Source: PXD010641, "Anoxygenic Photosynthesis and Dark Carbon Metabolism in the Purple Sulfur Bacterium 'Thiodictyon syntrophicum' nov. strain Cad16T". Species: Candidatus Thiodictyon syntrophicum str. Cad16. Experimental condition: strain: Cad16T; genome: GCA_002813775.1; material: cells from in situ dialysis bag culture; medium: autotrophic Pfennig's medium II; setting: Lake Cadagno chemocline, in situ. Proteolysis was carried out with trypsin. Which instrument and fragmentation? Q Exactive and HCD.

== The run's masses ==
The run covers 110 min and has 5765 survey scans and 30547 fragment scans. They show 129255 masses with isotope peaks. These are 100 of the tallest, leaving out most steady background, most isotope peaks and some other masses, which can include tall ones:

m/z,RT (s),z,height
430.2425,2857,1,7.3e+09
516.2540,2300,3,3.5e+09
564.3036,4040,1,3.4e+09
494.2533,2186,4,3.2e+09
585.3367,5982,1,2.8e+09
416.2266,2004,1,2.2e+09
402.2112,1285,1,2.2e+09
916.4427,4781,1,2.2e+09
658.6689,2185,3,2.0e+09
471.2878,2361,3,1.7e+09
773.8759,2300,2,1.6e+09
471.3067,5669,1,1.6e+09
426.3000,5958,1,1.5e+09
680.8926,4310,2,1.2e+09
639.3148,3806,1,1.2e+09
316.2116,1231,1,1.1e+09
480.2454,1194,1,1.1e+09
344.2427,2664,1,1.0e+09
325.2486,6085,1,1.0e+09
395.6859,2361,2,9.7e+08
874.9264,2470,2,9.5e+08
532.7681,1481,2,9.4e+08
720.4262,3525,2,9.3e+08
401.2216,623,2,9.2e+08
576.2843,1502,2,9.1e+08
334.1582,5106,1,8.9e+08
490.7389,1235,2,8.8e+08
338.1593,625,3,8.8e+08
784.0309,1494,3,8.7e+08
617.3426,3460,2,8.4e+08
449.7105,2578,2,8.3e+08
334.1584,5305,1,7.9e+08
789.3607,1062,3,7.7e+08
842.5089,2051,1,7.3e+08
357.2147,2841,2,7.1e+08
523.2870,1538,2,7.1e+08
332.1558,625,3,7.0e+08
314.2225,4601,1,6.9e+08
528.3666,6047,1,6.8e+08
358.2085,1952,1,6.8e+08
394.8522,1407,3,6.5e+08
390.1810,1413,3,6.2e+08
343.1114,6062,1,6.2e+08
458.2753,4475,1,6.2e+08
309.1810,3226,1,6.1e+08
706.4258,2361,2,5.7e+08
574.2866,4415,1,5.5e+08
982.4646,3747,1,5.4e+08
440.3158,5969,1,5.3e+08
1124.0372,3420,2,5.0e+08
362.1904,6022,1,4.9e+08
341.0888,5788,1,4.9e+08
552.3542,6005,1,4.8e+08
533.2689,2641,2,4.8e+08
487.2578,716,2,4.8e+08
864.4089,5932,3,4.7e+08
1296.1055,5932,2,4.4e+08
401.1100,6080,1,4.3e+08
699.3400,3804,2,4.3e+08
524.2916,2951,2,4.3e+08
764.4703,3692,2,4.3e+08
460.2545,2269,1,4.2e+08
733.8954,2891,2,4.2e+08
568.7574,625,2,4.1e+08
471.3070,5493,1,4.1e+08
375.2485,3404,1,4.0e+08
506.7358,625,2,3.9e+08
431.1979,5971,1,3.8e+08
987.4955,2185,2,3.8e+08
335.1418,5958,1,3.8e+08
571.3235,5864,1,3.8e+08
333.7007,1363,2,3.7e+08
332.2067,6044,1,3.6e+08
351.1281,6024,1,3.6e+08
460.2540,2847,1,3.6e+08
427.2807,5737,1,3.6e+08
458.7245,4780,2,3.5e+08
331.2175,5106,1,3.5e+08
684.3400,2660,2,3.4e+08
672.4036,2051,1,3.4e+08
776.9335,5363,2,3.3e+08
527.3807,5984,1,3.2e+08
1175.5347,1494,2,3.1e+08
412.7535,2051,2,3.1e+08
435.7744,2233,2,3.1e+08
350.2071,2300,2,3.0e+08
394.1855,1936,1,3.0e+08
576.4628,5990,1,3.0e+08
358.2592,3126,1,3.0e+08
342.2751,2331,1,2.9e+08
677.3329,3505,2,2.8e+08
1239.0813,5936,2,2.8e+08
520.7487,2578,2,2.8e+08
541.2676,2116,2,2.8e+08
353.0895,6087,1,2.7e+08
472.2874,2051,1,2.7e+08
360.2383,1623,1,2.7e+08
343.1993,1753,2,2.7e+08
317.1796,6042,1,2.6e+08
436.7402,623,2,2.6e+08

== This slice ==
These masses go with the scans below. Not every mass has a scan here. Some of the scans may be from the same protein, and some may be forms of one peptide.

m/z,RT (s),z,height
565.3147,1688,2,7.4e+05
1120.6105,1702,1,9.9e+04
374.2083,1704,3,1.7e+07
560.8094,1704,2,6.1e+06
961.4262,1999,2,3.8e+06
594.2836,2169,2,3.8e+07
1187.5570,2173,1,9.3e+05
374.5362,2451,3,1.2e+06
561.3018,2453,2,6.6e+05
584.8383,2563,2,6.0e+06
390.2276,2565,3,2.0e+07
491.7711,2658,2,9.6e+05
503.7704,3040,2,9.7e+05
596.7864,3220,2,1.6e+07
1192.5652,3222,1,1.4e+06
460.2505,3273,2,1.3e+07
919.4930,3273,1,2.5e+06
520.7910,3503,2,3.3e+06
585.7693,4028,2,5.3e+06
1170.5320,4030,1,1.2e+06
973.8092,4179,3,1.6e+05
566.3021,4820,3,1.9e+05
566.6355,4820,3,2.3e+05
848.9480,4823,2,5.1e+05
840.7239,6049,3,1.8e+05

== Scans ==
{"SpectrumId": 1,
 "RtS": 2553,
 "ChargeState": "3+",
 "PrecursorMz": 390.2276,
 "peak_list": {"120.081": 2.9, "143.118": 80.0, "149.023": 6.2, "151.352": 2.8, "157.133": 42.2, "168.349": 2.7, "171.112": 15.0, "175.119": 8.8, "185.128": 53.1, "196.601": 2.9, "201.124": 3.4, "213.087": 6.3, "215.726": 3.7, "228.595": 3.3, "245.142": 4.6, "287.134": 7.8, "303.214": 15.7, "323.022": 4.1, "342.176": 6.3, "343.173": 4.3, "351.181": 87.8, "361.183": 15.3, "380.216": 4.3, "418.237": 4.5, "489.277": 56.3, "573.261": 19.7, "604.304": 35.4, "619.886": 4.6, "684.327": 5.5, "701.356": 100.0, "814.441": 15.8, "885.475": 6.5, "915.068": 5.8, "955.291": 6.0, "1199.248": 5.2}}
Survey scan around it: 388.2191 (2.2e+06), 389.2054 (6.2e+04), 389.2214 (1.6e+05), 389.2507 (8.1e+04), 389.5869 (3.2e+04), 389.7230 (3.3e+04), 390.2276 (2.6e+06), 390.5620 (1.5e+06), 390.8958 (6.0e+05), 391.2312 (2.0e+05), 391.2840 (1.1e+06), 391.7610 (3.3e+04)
Peptide candidates: {"GLIALPDADRK": 0.99}
Source protein: Phosphate ABC transporter substrate-binding protein (THSYN_05760, A0A2K8U645, Candidatus Thiodictyon)
Labelled peaks: y6+ (701.356), y6++ (351.181), a2+ (143.118), y4+ (489.277), int IA (185.128), int IA-CO (157.133), y5+ (604.304), y7+ (814.441), y2+ (303.214), b2+ (171.112), y8+ (885.475), int PD (213.087), y6-H2O++ (342.176), y6-NH3+ (684.327), y4++ (245.142), y3+ (418.237), int ADR (343.173)

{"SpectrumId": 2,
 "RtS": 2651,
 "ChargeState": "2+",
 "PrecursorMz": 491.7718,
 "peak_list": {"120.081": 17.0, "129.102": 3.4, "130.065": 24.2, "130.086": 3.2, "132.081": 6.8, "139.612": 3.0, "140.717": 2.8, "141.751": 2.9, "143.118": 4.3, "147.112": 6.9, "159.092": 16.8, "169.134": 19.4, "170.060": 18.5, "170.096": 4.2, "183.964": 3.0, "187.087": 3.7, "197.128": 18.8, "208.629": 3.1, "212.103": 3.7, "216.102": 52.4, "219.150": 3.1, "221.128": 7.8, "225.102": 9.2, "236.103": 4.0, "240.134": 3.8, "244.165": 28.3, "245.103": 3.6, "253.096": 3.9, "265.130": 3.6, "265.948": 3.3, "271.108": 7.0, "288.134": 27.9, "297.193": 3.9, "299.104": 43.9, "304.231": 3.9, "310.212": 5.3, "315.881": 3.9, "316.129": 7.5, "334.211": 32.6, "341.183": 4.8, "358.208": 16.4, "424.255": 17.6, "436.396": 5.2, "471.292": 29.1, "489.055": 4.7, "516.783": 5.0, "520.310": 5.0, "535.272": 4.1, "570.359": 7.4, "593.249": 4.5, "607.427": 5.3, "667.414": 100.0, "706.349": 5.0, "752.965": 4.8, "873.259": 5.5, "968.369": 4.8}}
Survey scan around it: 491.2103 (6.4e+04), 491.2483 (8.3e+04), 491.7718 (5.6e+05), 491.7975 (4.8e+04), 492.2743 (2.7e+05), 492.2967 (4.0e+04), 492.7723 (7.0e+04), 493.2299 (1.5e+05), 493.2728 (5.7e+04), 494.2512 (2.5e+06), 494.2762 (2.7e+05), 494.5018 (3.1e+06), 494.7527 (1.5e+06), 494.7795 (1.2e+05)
Peptide candidates: {"WEPVINPK": 0.99}
Source protein: Sodium:solute symporter (THSYN_28290, A0A2K8UFY1, Candidatus Thiodictyon)
Labelled peaks: y6+ (667.414), y6++ (334.211), y4+ (471.292), y2+ (244.165), a2+ (288.134), int PV-CO (169.134), int PV (197.128), int PVIN (424.255), Imm-W (159.092), y3+ (358.208), b2+ (316.129), y5+ (570.359), y1+ (147.112), int PVI (310.212), y3-NH3+ (341.183), int NP (212.103), y1-H2O+ (129.102), y1-NH3+ (130.086)

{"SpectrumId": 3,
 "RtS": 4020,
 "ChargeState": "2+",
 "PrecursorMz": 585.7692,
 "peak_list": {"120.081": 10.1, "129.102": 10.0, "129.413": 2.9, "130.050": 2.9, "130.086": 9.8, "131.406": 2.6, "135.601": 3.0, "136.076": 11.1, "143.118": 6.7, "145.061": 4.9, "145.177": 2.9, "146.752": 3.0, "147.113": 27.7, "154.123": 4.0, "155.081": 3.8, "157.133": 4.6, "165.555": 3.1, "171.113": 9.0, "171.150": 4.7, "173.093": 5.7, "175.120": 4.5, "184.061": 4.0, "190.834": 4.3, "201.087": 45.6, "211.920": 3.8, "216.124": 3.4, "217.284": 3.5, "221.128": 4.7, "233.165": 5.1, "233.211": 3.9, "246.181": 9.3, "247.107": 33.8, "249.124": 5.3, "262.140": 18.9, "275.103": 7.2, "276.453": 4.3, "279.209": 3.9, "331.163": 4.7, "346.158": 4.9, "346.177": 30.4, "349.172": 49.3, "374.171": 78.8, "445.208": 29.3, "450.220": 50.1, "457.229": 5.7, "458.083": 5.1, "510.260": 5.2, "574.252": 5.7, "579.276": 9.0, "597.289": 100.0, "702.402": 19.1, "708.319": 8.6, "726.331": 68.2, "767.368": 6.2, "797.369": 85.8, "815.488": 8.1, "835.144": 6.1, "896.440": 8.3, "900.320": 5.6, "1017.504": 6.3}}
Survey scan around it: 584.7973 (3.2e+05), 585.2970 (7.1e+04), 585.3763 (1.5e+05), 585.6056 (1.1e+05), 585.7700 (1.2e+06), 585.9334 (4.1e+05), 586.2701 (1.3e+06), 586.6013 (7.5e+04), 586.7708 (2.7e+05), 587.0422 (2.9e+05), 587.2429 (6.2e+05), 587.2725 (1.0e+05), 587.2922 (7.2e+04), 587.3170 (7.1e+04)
Peptide candidates: {"(-17.03)-QYVAEFTSDK": 0.99}
Source protein: Phosphate ABC transporter substrate-binding protein (THSYN_05760, A0A2K8U645, Candidatus Thiodictyon)
Labelled peaks: y5+ (597.289), y7+ (797.369), b3+ (374.171), y6+ (726.331), y4+ (450.220), y3+ (349.172), int AE (201.087), a2+ (247.107), a3+ (346.177), b4+ (445.208), y1+ (147.113), y2+ (262.140), Imm-Y (136.076), Imm-F (120.081), y1-H2O+ (129.102), y1-NH3+ (130.086), y5-H2O+ (579.276), int VA (171.113), y6-H2O+ (708.319), y8+ (896.440), b2+ (275.103), int VA-CO (143.118), int AE-CO (173.093), b5+ (574.252), int FT (249.124), int FT-CO (221.128), y3-H2O+ (331.163)

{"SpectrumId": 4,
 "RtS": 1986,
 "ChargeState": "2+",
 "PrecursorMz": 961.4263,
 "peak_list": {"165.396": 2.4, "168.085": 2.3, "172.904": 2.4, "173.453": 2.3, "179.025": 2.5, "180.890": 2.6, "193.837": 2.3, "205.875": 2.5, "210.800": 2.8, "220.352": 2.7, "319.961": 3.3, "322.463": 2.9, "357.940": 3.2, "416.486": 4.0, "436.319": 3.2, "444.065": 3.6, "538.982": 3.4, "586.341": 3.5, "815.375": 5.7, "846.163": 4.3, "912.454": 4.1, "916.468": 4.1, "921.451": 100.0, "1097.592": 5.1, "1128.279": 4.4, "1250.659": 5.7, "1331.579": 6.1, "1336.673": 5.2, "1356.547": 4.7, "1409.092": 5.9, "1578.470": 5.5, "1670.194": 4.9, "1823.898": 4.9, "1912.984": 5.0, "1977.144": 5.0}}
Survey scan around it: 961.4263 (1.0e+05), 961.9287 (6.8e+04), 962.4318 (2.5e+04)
Peptide candidates: no reliable match

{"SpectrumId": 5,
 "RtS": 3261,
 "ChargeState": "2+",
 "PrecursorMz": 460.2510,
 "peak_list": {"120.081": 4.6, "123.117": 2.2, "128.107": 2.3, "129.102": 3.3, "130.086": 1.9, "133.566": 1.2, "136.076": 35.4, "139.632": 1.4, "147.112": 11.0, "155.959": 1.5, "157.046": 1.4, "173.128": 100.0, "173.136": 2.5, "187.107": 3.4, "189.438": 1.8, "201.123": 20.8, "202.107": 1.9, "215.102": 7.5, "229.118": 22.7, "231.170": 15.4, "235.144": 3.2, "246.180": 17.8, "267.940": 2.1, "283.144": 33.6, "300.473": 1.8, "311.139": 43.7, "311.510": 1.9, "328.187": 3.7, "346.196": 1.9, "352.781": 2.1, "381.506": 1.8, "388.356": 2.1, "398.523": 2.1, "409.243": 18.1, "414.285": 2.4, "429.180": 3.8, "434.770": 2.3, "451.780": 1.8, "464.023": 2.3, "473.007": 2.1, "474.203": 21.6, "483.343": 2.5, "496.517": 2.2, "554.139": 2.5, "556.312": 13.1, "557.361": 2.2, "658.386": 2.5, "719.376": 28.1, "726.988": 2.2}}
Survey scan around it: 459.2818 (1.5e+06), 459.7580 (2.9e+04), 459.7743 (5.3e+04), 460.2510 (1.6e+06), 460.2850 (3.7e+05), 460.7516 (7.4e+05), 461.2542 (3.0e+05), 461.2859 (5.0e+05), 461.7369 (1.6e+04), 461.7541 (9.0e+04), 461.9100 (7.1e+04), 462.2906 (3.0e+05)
Peptide candidates: {"SLYFYVK": 0.99}
Source protein: Phosphate ABC transporter substrate-binding protein (THSYN_05760, A0A2K8U645, Candidatus Thiodictyon)
Labelled peaks: a2+ (173.128), int YF (311.139), Imm-Y (136.076), int YF-CO (283.144), y5+ (719.376), int YFY (474.203), b2+ (201.123), y3+ (409.243), y2+ (246.180), y4+ (556.312), y1+ (147.112), Imm-F (120.081), y1-H2O+ (129.102), y1-NH3+ (130.086)

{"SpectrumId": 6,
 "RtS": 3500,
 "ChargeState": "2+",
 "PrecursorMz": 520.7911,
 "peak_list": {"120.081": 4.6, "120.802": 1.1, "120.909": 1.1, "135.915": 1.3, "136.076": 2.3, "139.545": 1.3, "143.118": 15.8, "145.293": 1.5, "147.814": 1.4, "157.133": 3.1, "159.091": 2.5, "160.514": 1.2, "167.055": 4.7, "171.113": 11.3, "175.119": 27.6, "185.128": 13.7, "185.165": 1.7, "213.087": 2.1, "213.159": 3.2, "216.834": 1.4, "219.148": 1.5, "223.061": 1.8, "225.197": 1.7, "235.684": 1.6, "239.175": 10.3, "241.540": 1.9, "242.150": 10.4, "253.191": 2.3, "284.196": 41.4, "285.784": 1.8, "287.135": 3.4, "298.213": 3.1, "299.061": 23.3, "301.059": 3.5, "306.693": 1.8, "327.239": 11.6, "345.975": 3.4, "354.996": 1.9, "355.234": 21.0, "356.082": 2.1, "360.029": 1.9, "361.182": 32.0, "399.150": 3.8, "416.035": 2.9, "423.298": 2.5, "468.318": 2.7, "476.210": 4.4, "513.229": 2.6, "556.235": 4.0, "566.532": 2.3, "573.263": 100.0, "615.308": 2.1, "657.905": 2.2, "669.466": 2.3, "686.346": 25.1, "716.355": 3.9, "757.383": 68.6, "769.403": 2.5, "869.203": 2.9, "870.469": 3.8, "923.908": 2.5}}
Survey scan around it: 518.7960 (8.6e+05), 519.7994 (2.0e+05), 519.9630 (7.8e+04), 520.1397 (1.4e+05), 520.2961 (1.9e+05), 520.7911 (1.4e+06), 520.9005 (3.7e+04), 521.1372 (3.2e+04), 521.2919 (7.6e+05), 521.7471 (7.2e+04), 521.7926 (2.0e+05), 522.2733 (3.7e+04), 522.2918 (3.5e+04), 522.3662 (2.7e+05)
Compared with scan 1, the neutral mass is about 128.09 Da lighter. Recurring here: scan 1's b2+. Moved by the same mass, divided by the ion's charge: scan 1's y2+ to 175.119 (y1+ here), y4+ to 361.182 (y3+ here), y5+ to 476.210 (y4+ here), y6+ to 573.263 (y5+ here), y6++ to 287.135 (y5++ here).
Peptide candidates: {"GLIALPDADR": 0.99}
Source protein: Phosphate ABC transporter substrate-binding protein (THSYN_05760, A0A2K8U645, Candidatus Thiodictyon)
Labelled peaks: y5+ (573.263), y7+ (757.383), b3+ (284.196), y3+ (361.182), y1+ (175.119), y6+ (686.346), b4+ (355.234), a2+ (143.118), int IA (185.128), a4+ (327.239), b2+ (171.113), y4+ (476.210), y5-NH3+ (556.235), int PDAD (399.150), y8+ (870.469), y5++ (287.135), int LIA (298.213), int IA-CO (157.133), b5+ (468.318), int PD (213.087)

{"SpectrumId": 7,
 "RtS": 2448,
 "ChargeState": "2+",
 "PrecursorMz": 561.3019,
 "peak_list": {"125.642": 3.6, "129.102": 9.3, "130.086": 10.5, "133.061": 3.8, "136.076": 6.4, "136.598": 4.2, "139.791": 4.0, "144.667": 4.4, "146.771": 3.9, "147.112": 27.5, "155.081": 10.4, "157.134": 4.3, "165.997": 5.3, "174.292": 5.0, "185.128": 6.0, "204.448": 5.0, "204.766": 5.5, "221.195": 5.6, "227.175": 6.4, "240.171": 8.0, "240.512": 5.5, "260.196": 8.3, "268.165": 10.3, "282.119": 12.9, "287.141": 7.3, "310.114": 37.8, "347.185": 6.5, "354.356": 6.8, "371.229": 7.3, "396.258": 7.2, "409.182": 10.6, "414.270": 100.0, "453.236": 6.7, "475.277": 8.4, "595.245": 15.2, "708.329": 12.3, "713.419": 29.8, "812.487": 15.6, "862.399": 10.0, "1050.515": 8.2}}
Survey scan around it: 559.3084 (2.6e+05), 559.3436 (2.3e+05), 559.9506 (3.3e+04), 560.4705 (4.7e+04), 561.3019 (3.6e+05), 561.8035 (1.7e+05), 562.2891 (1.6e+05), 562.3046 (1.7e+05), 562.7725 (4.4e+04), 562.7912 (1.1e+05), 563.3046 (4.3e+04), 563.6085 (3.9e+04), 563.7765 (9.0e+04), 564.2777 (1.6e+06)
Peptide candidates: {"N(+0.98)GHVDAIPGIK": 0.98}
Source protein: Phosphate ABC transporter substrate-binding protein (THSYN_05760, A0A2K8U645, Candidatus Thiodictyon)
Labelled peaks: y4+ (414.270), b3+ (310.114), y7+ (713.419), y1+ (147.112), y8+ (812.487), b6+ (595.245), a3+ (282.119), b7+ (708.329), b4+ (409.182), y1-NH3+ (130.086), int PG (155.081), int IPG (268.165), b9+ (862.399), y1-H2O+ (129.102), y9++ (475.277), y2+ (260.196), y4-H2O+ (396.258), int AI (185.128), int AI-CO (157.134)

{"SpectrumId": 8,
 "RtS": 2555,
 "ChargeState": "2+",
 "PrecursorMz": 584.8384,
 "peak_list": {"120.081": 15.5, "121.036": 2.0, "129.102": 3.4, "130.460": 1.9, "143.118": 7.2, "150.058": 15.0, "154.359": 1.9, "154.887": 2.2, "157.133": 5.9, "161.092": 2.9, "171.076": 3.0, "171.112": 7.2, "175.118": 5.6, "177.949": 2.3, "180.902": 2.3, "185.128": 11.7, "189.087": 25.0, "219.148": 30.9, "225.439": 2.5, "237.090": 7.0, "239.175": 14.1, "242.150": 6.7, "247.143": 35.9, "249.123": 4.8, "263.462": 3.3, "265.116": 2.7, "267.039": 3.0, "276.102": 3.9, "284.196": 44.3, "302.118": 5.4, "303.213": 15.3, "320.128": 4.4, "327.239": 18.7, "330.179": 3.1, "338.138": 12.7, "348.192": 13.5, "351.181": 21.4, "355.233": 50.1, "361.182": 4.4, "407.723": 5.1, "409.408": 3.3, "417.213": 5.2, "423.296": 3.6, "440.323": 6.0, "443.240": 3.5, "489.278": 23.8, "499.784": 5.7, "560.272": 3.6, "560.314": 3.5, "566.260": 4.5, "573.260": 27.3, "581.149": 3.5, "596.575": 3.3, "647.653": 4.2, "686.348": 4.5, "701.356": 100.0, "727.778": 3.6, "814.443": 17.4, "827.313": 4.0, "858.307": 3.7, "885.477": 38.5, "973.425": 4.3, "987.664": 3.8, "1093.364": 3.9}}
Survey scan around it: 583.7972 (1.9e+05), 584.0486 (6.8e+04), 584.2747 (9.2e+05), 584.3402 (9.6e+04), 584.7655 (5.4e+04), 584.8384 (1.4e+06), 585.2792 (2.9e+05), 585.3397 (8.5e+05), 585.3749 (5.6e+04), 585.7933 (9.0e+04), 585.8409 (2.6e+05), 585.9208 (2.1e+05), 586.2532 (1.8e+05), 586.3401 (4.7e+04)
Same neutral mass as scan 1, in a different charge state and at about the same time. Shared peaks include that scan's b2+, y2+, y4+, y6+, y6++, y7+ and y8+.
Peptide candidates: {"GLIALPDADRK": 0.99}
Source protein: Phosphate ABC transporter substrate-binding protein (THSYN_05760, A0A2K8U645, Candidatus Thiodictyon)
Labelled peaks: y6+ (701.356), b4+ (355.233), b3+ (284.196), y8+ (885.477), y4+ (489.278), y6++ (351.181), a4+ (327.239), y7+ (814.443), y2+ (303.213), int IA (185.128), a2+ (143.118), b2+ (171.112), int IA-CO (157.133), y9++ (499.784), y7++ (407.723), y8++ (443.240), y1-H2O+ (129.102)

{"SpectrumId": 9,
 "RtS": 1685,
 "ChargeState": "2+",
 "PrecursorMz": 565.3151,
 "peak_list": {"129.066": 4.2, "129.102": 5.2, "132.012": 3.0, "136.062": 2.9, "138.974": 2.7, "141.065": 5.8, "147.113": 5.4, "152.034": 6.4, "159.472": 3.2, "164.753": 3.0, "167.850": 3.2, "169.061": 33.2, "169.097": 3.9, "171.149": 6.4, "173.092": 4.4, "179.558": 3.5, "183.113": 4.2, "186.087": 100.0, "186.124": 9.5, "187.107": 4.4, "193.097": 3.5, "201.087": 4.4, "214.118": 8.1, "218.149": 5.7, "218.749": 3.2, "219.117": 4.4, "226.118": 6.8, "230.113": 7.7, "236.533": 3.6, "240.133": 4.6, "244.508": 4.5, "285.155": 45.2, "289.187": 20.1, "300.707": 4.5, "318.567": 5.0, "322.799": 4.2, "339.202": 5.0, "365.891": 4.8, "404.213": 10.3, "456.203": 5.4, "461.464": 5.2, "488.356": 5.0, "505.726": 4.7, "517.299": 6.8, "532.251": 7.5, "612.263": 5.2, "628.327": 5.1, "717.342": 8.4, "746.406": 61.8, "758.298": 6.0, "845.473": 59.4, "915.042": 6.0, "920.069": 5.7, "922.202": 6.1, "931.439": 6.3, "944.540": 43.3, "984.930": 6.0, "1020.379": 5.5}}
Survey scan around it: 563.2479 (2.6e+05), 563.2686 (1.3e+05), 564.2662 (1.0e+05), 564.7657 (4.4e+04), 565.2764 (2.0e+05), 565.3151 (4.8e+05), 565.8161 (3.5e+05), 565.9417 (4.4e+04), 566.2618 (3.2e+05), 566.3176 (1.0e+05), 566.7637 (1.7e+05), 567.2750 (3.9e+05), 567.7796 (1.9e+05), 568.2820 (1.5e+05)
Peptide candidates: {"GQVVTQIDAAK": 0.99}
Source protein: Sodium:solute symporter (THSYN_28290, A0A2K8UFY1, Candidatus Thiodictyon)
Labelled peaks: b2+ (186.087), y7+ (746.406), y8+ (845.473), b3+ (285.155), y9+ (944.540), b2-NH3+ (169.061), y3+ (289.187), y4+ (404.213), int TQ (230.113), y5+ (517.299), y2+ (218.149), y1+ (147.113), y1-H2O+ (129.102), y6-NH3+ (628.327)

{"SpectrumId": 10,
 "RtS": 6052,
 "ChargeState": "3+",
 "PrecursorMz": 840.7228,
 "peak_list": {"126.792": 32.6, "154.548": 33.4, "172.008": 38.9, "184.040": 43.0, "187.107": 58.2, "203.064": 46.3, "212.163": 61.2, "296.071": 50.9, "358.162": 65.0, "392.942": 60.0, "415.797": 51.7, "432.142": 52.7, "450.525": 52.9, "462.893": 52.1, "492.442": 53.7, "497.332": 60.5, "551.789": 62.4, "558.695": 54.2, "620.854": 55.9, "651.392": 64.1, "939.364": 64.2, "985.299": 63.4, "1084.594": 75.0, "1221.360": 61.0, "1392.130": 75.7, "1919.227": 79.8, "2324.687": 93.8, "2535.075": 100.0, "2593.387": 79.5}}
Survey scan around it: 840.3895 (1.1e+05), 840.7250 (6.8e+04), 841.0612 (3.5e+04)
Peptide candidates: unassigned

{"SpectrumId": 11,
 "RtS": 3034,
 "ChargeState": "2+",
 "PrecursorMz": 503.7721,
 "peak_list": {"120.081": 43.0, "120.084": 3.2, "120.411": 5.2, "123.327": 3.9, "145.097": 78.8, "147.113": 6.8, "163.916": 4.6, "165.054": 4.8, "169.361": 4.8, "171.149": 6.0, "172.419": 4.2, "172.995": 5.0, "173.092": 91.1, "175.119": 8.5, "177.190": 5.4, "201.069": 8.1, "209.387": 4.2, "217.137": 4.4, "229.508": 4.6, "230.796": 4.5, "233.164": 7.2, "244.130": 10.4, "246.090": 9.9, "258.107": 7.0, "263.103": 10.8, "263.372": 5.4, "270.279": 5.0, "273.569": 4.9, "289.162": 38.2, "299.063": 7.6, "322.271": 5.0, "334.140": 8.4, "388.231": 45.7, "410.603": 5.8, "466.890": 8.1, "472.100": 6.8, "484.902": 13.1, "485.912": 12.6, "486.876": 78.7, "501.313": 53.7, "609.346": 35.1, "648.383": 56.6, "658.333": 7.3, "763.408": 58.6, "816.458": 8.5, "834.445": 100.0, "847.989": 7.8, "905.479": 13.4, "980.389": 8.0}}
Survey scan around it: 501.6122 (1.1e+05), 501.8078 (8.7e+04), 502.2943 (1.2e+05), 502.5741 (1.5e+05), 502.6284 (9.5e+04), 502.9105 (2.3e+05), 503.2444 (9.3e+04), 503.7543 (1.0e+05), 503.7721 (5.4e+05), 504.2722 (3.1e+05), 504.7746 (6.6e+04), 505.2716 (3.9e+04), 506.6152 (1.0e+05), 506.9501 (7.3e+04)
Peptide candidates: {"TAADFLVGGR": 0.99}
Source protein: Sodium:solute symporter (THSYN_28290, A0A2K8UFY1, Candidatus Thiodictyon)
Labelled peaks: y8+ (834.445), b2+ (173.092), a2+ (145.097), y7+ (763.408), y6+ (648.383), y5+ (501.313), y4+ (388.231), Imm-F (120.081), y3+ (289.162), y9+ (905.479), int DF (263.103), b3+ (244.130), y1+ (175.119), int ADF (334.140), int AAD (258.107)

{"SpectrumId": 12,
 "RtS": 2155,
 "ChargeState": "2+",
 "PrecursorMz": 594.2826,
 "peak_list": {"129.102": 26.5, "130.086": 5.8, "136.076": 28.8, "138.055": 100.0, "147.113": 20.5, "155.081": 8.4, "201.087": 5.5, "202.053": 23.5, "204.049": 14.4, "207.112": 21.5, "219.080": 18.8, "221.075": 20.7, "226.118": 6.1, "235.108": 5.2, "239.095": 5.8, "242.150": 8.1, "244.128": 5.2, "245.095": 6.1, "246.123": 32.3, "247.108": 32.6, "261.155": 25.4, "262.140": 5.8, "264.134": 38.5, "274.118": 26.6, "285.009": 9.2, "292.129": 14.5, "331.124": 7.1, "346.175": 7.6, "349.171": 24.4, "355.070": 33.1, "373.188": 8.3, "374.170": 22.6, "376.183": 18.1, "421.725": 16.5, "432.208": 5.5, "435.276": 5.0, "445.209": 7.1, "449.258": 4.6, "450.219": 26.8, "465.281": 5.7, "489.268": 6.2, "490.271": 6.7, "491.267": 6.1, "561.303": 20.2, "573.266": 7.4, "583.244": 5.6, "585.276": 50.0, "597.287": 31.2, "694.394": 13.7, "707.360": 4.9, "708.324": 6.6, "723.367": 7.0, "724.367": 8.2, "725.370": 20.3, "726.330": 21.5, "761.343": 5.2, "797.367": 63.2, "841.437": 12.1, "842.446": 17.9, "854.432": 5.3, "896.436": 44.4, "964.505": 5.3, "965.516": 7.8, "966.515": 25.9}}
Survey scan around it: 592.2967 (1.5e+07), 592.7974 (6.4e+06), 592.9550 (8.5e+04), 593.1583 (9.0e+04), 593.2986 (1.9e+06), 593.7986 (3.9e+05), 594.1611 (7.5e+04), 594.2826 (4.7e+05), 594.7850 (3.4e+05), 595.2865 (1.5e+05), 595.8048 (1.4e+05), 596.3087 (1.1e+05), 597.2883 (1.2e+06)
Compared with scan 3, the neutral mass is about 17.03 Da heavier. Recurring here: scan 3's y1+, y2+, y3+, y4+, y5+, y6+, y7+ and y8+. Shifted by that mass: scan 3's b2+ to 292.129.
Peptide candidates: {"QYVAEFTSDK": 0.99}
Source protein: Phosphate ABC transporter substrate-binding protein (THSYN_05760, A0A2K8U645, Candidatus Thiodictyon)
Labelled peaks: y7+ (797.367), p-H2O++ (585.276), y8+ (896.436), a2+ (264.134), y5+ (597.287), Imm-Y (136.076), y4+ (450.219), b2-H2O+ (274.118), y1-H2O+ (129.102), y3+ (349.171), b3-NH3+ (374.170), y6+ (726.330), y1+ (147.113), b2+ (292.129), b3-H2O+ (373.188), b5-H2O+ (573.266), b4-NH3+ (445.209), y6-H2O+ (708.324), y1-NH3+ (130.086), y2+ (262.140), y4-H2O+ (432.208), int AE (201.087), y2-H2O+ (244.128)

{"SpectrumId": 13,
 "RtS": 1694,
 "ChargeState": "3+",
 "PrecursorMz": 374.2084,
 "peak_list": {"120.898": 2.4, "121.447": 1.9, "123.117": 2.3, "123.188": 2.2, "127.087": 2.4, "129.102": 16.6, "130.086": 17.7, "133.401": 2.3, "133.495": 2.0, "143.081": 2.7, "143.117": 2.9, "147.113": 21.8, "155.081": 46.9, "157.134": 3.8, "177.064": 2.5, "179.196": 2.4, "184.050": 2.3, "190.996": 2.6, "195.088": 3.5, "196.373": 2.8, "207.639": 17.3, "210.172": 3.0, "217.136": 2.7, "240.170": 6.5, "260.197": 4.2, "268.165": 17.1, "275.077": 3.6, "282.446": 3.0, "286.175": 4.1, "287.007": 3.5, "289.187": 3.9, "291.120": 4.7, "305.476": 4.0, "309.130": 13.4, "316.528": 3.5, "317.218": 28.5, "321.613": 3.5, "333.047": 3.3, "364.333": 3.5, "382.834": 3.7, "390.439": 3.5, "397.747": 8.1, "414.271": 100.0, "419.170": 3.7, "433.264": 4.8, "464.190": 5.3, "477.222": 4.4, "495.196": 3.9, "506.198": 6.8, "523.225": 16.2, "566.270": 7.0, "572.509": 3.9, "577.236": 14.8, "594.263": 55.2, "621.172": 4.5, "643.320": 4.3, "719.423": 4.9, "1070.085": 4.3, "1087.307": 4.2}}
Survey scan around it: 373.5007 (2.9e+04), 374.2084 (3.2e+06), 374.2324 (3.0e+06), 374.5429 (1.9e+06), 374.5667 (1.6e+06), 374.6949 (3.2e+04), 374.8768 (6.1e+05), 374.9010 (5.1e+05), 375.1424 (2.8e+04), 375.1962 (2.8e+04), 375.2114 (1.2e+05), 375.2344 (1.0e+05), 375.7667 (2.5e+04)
Relative to scan 7, this peptide measures about 0.99 Da lighter. Shared peaks include scan 7's y1+, y2+ and y4+. Shifted by that mass: that scan's b3+ to 309.130, b6+ to 594.263.
Peptide candidates: {"NGHVDAIPGIK": 0.99}
Source protein: Phosphate ABC transporter substrate-binding protein (THSYN_05760, A0A2K8U645, Candidatus Thiodictyon)
Labelled peaks: y4+ (414.271), b6+ (594.263), int PG (155.081), y3+ (317.218), y1+ (147.113), y1-NH3+ (130.086), y4++ (207.639), int IPG (268.165), y1-H2O+ (129.102), b5+ (523.225), b6-NH3+ (577.236), b3+ (309.130), a6+ (566.270), b5-NH3+ (506.198), b3-H2O+ (291.120), y2+ (260.197), int GH (195.088), int PG-CO (127.087)

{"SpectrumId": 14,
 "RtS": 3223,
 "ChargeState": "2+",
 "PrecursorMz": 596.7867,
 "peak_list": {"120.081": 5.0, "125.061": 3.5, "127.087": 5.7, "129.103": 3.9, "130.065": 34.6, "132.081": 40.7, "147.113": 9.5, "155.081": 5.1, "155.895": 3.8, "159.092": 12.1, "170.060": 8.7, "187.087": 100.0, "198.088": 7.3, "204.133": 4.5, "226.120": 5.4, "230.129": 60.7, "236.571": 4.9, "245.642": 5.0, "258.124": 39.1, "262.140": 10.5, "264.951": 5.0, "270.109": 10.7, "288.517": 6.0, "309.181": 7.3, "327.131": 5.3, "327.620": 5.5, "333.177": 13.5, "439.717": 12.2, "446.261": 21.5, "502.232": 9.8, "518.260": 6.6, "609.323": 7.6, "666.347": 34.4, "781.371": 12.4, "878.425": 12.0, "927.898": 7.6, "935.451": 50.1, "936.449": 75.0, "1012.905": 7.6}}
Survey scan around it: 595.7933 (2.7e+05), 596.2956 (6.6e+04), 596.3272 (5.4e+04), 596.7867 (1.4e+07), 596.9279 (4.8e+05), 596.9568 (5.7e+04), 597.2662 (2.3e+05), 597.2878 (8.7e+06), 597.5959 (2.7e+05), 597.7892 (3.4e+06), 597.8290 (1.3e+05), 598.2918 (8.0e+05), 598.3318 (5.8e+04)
Peptide candidates: {"AWGPDGYLADK": 0.99}
Source protein: Phosphate ABC transporter substrate-binding protein (THSYN_05760, A0A2K8U645, Candidatus Thiodictyon)
Labelled peaks: a2+ (230.129), y9+ (935.451), b2+ (258.124), y6+ (666.347), y4+ (446.261), y3+ (333.177), y7+ (781.371), y8++ (439.717), Imm-W (159.092), y8+ (878.425), int GPD (270.109), y2+ (262.140), y1+ (147.113), y5+ (609.323), int GP-CO (127.087), int GPDG (327.131), int GP (155.081), y1-H2O+ (129.103)

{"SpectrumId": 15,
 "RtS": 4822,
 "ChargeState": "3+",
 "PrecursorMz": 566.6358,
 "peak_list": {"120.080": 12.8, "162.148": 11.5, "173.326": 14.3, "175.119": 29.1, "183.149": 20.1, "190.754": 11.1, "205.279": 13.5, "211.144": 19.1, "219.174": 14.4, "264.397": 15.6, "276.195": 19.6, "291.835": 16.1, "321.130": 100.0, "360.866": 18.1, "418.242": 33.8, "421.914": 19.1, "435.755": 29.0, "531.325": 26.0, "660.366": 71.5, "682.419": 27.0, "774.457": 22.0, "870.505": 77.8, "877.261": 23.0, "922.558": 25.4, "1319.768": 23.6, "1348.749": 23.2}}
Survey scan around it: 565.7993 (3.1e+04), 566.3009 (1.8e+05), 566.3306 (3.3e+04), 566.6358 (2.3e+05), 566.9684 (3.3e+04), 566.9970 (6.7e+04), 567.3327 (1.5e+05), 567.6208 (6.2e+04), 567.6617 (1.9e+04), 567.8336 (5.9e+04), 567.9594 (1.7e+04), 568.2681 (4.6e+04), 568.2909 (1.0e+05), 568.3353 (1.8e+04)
Peptide candidates: {"EAAQDAAGLPLELVSGR picked at isotope +1": 0.90}
Source protein: Sodium:solute symporter (THSYN_28290, A0A2K8UFY1, Candidatus Thiodictyon)
Labelled peaks: y8+ (870.505), y6+ (660.366), y4+ (418.242), y1+ (175.119), y8++ (435.755), y5+ (531.325)

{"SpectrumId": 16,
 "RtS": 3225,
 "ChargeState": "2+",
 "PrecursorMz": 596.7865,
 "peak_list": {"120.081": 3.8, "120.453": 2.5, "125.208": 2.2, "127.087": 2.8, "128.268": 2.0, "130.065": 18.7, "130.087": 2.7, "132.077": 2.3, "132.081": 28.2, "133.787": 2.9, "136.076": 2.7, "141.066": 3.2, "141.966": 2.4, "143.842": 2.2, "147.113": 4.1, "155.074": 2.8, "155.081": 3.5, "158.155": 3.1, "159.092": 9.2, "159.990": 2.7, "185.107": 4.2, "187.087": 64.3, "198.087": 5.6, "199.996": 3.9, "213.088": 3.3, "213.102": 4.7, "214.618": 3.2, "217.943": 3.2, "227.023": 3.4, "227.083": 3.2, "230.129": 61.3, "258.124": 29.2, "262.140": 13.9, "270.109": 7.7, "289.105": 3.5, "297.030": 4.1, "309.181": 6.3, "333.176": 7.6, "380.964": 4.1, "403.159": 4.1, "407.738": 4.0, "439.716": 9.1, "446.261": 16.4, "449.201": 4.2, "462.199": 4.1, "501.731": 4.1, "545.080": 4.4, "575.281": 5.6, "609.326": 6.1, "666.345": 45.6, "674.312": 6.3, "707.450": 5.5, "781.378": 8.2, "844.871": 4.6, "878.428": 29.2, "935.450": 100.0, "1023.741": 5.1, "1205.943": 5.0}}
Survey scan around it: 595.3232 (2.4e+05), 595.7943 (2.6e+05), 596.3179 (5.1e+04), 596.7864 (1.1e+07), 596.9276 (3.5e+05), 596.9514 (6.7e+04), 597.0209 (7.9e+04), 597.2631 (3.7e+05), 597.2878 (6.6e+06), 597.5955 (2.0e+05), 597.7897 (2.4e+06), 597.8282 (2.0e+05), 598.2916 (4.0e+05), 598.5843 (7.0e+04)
The same precursor as scan 14 and at about the same time. Shared peaks include scan 14's y3+, y4+, y5+, y6+, y7+, y8+, y8++ and y9+.
Peptide candidates: {"AWGPDGYLADK": 0.99}
Source protein: Phosphate ABC transporter substrate-binding protein (THSYN_05760, A0A2K8U645, Candidatus Thiodictyon)
Labelled peaks: y9+ (935.450), a2+ (230.129), y6+ (666.345), b2+ (258.124), y8+ (878.428), y4+ (446.261), y2+ (262.140), Imm-W (159.092), y8++ (439.716), y7+ (781.378), int GPD (270.109), y3+ (333.176), y5+ (609.326), int DGYL (449.201), y1+ (147.113), int GP (155.081), int PD (213.088), int GP-CO (127.087), y1-NH3+ (130.087), Imm-Y (136.076)

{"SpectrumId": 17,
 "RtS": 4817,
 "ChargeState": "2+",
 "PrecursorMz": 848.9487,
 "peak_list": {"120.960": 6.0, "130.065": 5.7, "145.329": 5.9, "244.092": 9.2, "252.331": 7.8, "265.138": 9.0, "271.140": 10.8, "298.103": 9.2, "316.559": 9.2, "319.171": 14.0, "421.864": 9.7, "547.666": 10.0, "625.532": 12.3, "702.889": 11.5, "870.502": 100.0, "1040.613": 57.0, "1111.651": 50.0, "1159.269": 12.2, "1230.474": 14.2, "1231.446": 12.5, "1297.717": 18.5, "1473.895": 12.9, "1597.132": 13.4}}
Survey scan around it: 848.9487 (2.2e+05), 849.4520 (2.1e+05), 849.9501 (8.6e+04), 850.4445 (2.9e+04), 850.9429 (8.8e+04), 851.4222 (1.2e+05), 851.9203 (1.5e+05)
Peptide candidates: {"EAAQDAAGLPLELVSGR": 0.90}
Source protein: Sodium:solute symporter (THSYN_28290, A0A2K8UFY1, Candidatus Thiodictyon)
Labelled peaks: y8+ (870.502), y10+ (1040.613), y11+ (1111.651), y13+ (1297.717), y3+ (319.171), int AAQ (271.140), int QD (244.092)

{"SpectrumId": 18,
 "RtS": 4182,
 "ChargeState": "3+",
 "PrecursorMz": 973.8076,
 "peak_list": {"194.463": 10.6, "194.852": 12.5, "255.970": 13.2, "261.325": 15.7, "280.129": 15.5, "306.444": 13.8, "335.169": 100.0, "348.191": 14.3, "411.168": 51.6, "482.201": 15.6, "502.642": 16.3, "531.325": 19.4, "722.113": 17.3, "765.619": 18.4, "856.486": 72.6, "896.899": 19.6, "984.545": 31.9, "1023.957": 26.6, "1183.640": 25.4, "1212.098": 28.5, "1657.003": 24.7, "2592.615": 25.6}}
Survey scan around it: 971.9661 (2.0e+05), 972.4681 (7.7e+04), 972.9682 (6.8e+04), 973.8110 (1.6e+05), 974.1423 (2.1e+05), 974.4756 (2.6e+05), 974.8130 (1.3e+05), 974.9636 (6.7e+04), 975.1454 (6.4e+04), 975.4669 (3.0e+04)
Peptide candidates: {"QPAMAPMVVSGHESAQDAQGAPLDLVSGR": 0.60}
Source protein: a variant or close relative of Sodium:solute symporter (THSYN_28290, A0A2K8UFY1, Candidatus Thiodictyon), if the peptide is right
Labelled peaks: y8+ (856.486), b4-NH3+ (411.168), y10+ (984.545), b21-NH3++ (1023.957), y12+ (1183.640), y5+ (531.325), b5-NH3+ (482.201), b3-NH3+ (280.129)

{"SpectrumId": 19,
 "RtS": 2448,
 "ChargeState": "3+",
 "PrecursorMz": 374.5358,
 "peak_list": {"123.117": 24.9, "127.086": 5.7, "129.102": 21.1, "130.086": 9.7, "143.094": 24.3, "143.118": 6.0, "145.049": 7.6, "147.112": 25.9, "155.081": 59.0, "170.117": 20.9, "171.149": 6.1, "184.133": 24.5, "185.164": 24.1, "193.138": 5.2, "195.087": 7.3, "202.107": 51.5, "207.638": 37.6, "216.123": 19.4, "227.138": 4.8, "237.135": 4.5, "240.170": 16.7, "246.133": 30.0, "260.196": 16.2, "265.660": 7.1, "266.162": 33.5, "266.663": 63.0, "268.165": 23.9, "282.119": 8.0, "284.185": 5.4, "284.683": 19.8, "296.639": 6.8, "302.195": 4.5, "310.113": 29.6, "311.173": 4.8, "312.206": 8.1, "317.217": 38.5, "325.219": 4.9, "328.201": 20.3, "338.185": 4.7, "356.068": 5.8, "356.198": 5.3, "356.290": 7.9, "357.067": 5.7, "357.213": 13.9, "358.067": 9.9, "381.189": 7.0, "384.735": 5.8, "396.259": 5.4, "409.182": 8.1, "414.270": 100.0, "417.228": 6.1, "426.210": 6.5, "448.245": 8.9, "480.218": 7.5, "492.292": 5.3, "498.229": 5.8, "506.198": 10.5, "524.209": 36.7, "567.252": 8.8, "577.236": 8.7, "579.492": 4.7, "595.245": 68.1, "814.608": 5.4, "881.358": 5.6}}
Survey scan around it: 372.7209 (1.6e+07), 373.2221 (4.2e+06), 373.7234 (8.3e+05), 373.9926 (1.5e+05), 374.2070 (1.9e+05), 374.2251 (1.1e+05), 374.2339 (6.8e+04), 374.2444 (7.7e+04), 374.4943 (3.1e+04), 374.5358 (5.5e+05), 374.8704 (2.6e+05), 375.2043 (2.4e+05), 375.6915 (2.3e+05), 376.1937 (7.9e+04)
The same neutral mass as scan 7, at another charge and at about the same time. Recurring here: that scan's b3+, b4+, b6+, y1+, y2+ and y4+.
Peptide candidates: {"N(+0.98)GHVDAIPGIK": 0.98}
Source protein: Phosphate ABC transporter substrate-binding protein (THSYN_05760, A0A2K8U645, Candidatus Thiodictyon)
Labelled peaks: y4+ (414.270), b6+ (595.245), y3+ (317.217), y4++ (207.638), b5+ (524.209), b3+ (310.113), y1+ (147.112), int IPG (268.165), y1-H2O+ (129.102), y2+ (260.196), y7++ (357.213), b5-H2O+ (506.198), y1-NH3+ (130.086), a6+ (567.252), b6-H2O+ (577.236), b4+ (409.182), a3+ (282.119), a4+ (381.189), y4-H2O+ (396.259)

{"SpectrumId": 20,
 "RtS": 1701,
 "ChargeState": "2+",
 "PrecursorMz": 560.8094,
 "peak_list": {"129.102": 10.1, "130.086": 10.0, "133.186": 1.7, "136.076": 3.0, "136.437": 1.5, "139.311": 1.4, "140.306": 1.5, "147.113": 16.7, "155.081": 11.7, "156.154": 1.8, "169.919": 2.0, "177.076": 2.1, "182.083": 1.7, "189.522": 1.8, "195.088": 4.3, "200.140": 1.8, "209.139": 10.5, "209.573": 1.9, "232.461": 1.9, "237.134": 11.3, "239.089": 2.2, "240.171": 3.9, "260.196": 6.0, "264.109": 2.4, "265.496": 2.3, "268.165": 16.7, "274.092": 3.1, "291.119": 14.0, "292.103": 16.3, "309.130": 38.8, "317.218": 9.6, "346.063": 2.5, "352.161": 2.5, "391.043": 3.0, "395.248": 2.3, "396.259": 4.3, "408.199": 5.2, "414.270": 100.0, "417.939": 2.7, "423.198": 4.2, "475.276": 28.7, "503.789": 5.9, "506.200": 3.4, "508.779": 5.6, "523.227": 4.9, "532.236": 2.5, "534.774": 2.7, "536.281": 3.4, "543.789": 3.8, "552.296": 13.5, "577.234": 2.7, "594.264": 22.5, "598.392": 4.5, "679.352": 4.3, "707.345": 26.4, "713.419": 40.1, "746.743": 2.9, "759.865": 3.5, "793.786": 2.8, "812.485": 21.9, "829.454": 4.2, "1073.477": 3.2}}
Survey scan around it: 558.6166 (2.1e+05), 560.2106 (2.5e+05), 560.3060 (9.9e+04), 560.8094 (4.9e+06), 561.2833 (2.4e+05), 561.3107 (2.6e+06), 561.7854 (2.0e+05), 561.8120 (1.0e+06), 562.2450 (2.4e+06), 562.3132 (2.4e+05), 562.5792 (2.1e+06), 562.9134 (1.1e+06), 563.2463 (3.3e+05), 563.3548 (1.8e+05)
The same neutral mass as scan 13, at another charge and at about the same time. Shared peaks include scan 13's b3+, b5+, b6+, y1+, y2+, y3+ and y4+.
Peptide candidates: {"NGHVDAIPGIK": 0.99}
Source protein: Phosphate ABC transporter substrate-binding protein (THSYN_05760, A0A2K8U645, Candidatus Thiodictyon)
Labelled peaks: y4+ (414.270), y7+ (713.419), b3+ (309.130), y9++ (475.276), b7+ (707.345), b6+ (594.264), y8+ (812.485), int IPG (268.165), y1+ (147.113), b3-NH3+ (292.103), b3-H2O+ (291.119), p-NH3++ (552.296), int PG (155.081), int HV (237.134), int HV-CO (209.139), y1-H2O+ (129.102), y1-NH3+ (130.086), y3+ (317.218), y2+ (260.196), y10++ (503.789), b4+ (408.199), b5+ (523.227), y6+ (598.392), a7+ (679.352), int GH (195.088), y4-H2O+ (396.259), int HVDA (423.198), b5-NH3+ (506.200), b6-NH3+ (577.234), int HVD (352.161)

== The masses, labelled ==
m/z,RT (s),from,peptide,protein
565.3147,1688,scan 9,GQVVTQIDAAK,Sodium:solute symporter (A0A2K8UFY1)
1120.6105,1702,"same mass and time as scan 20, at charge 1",NGHVDAIPGIK,Phosphate ABC transporter substrate-binding protein (A0A2K8U645)
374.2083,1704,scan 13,NGHVDAIPGIK,Phosphate ABC transporter substrate-binding protein (A0A2K8U645)
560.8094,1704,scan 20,NGHVDAIPGIK,Phosphate ABC transporter substrate-binding protein (A0A2K8U645)
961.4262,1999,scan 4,no label,-
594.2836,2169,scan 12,QYVAEFTSDK,Phosphate ABC transporter substrate-binding protein (A0A2K8U645)
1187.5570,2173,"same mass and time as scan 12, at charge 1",QYVAEFTSDK,Phosphate ABC transporter substrate-binding protein (A0A2K8U645)
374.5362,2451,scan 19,N(+0.98)GHVDAIPGIK,Phosphate ABC transporter substrate-binding protein (A0A2K8U645)
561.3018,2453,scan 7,N(+0.98)GHVDAIPGIK,Phosphate ABC transporter substrate-binding protein (A0A2K8U645)
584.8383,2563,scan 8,GLIALPDADRK,Phosphate ABC transporter substrate-binding protein (A0A2K8U645)
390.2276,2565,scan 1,GLIALPDADRK,Phosphate ABC transporter substrate-binding protein (A0A2K8U645)
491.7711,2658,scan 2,WEPVINPK,Sodium:solute symporter (A0A2K8UFY1)
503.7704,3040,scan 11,TAADFLVGGR,Sodium:solute symporter (A0A2K8UFY1)
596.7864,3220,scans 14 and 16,AWGPDGYLADK,Phosphate ABC transporter substrate-binding protein (A0A2K8U645)
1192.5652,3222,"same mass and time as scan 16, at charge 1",AWGPDGYLADK,Phosphate ABC transporter substrate-binding protein (A0A2K8U645)
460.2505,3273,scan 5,SLYFYVK,Phosphate ABC transporter substrate-binding protein (A0A2K8U645)
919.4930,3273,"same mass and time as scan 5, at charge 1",SLYFYVK,Phosphate ABC transporter substrate-binding protein (A0A2K8U645)
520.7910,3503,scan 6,GLIALPDADR,Phosphate ABC transporter substrate-binding protein (A0A2K8U645)
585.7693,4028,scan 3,(-17.03)-QYVAEFTSDK,Phosphate ABC transporter substrate-binding protein (A0A2K8U645)
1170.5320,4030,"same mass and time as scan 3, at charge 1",(-17.03)-QYVAEFTSDK,Phosphate ABC transporter substrate-binding protein (A0A2K8U645)
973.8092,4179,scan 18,QPAMAPMVVSGHESAQDAQGAPLDLVSGR (uncertain),"a variant or close relative of Sodium:solute symporter (A0A2K8UFY1), if the peptide is right"
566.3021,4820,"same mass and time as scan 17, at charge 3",EAAQDAAGLPLELVSGR,Sodium:solute symporter (A0A2K8UFY1)
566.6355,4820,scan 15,EAAQDAAGLPLELVSGR picked at isotope +1,Sodium:solute symporter (A0A2K8UFY1)
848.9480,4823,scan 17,EAAQDAAGLPLELVSGR,Sodium:solute symporter (A0A2K8UFY1)
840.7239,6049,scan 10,no label,-

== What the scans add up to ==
- Scans 1, 3, 5, 6, 7, 8, 12, 13, 14, 16, 19 and 20: 6 peptides of Phosphate ABC transporter substrate-binding protein (THSYN_05760, A0A2K8U645, Candidatus Thiodictyon). These scans cover residues 280-329 of its 346 residues.
- Scans 2, 9, 11, 15 and 17: 4 peptides of Sodium:solute symporter (THSYN_28290, A0A2K8UFY1, Candidatus Thiodictyon). These scans cover residues 35-44, 328-338, 354-361 and 376-392 of its 609 residues. Scan 18 may belong here too.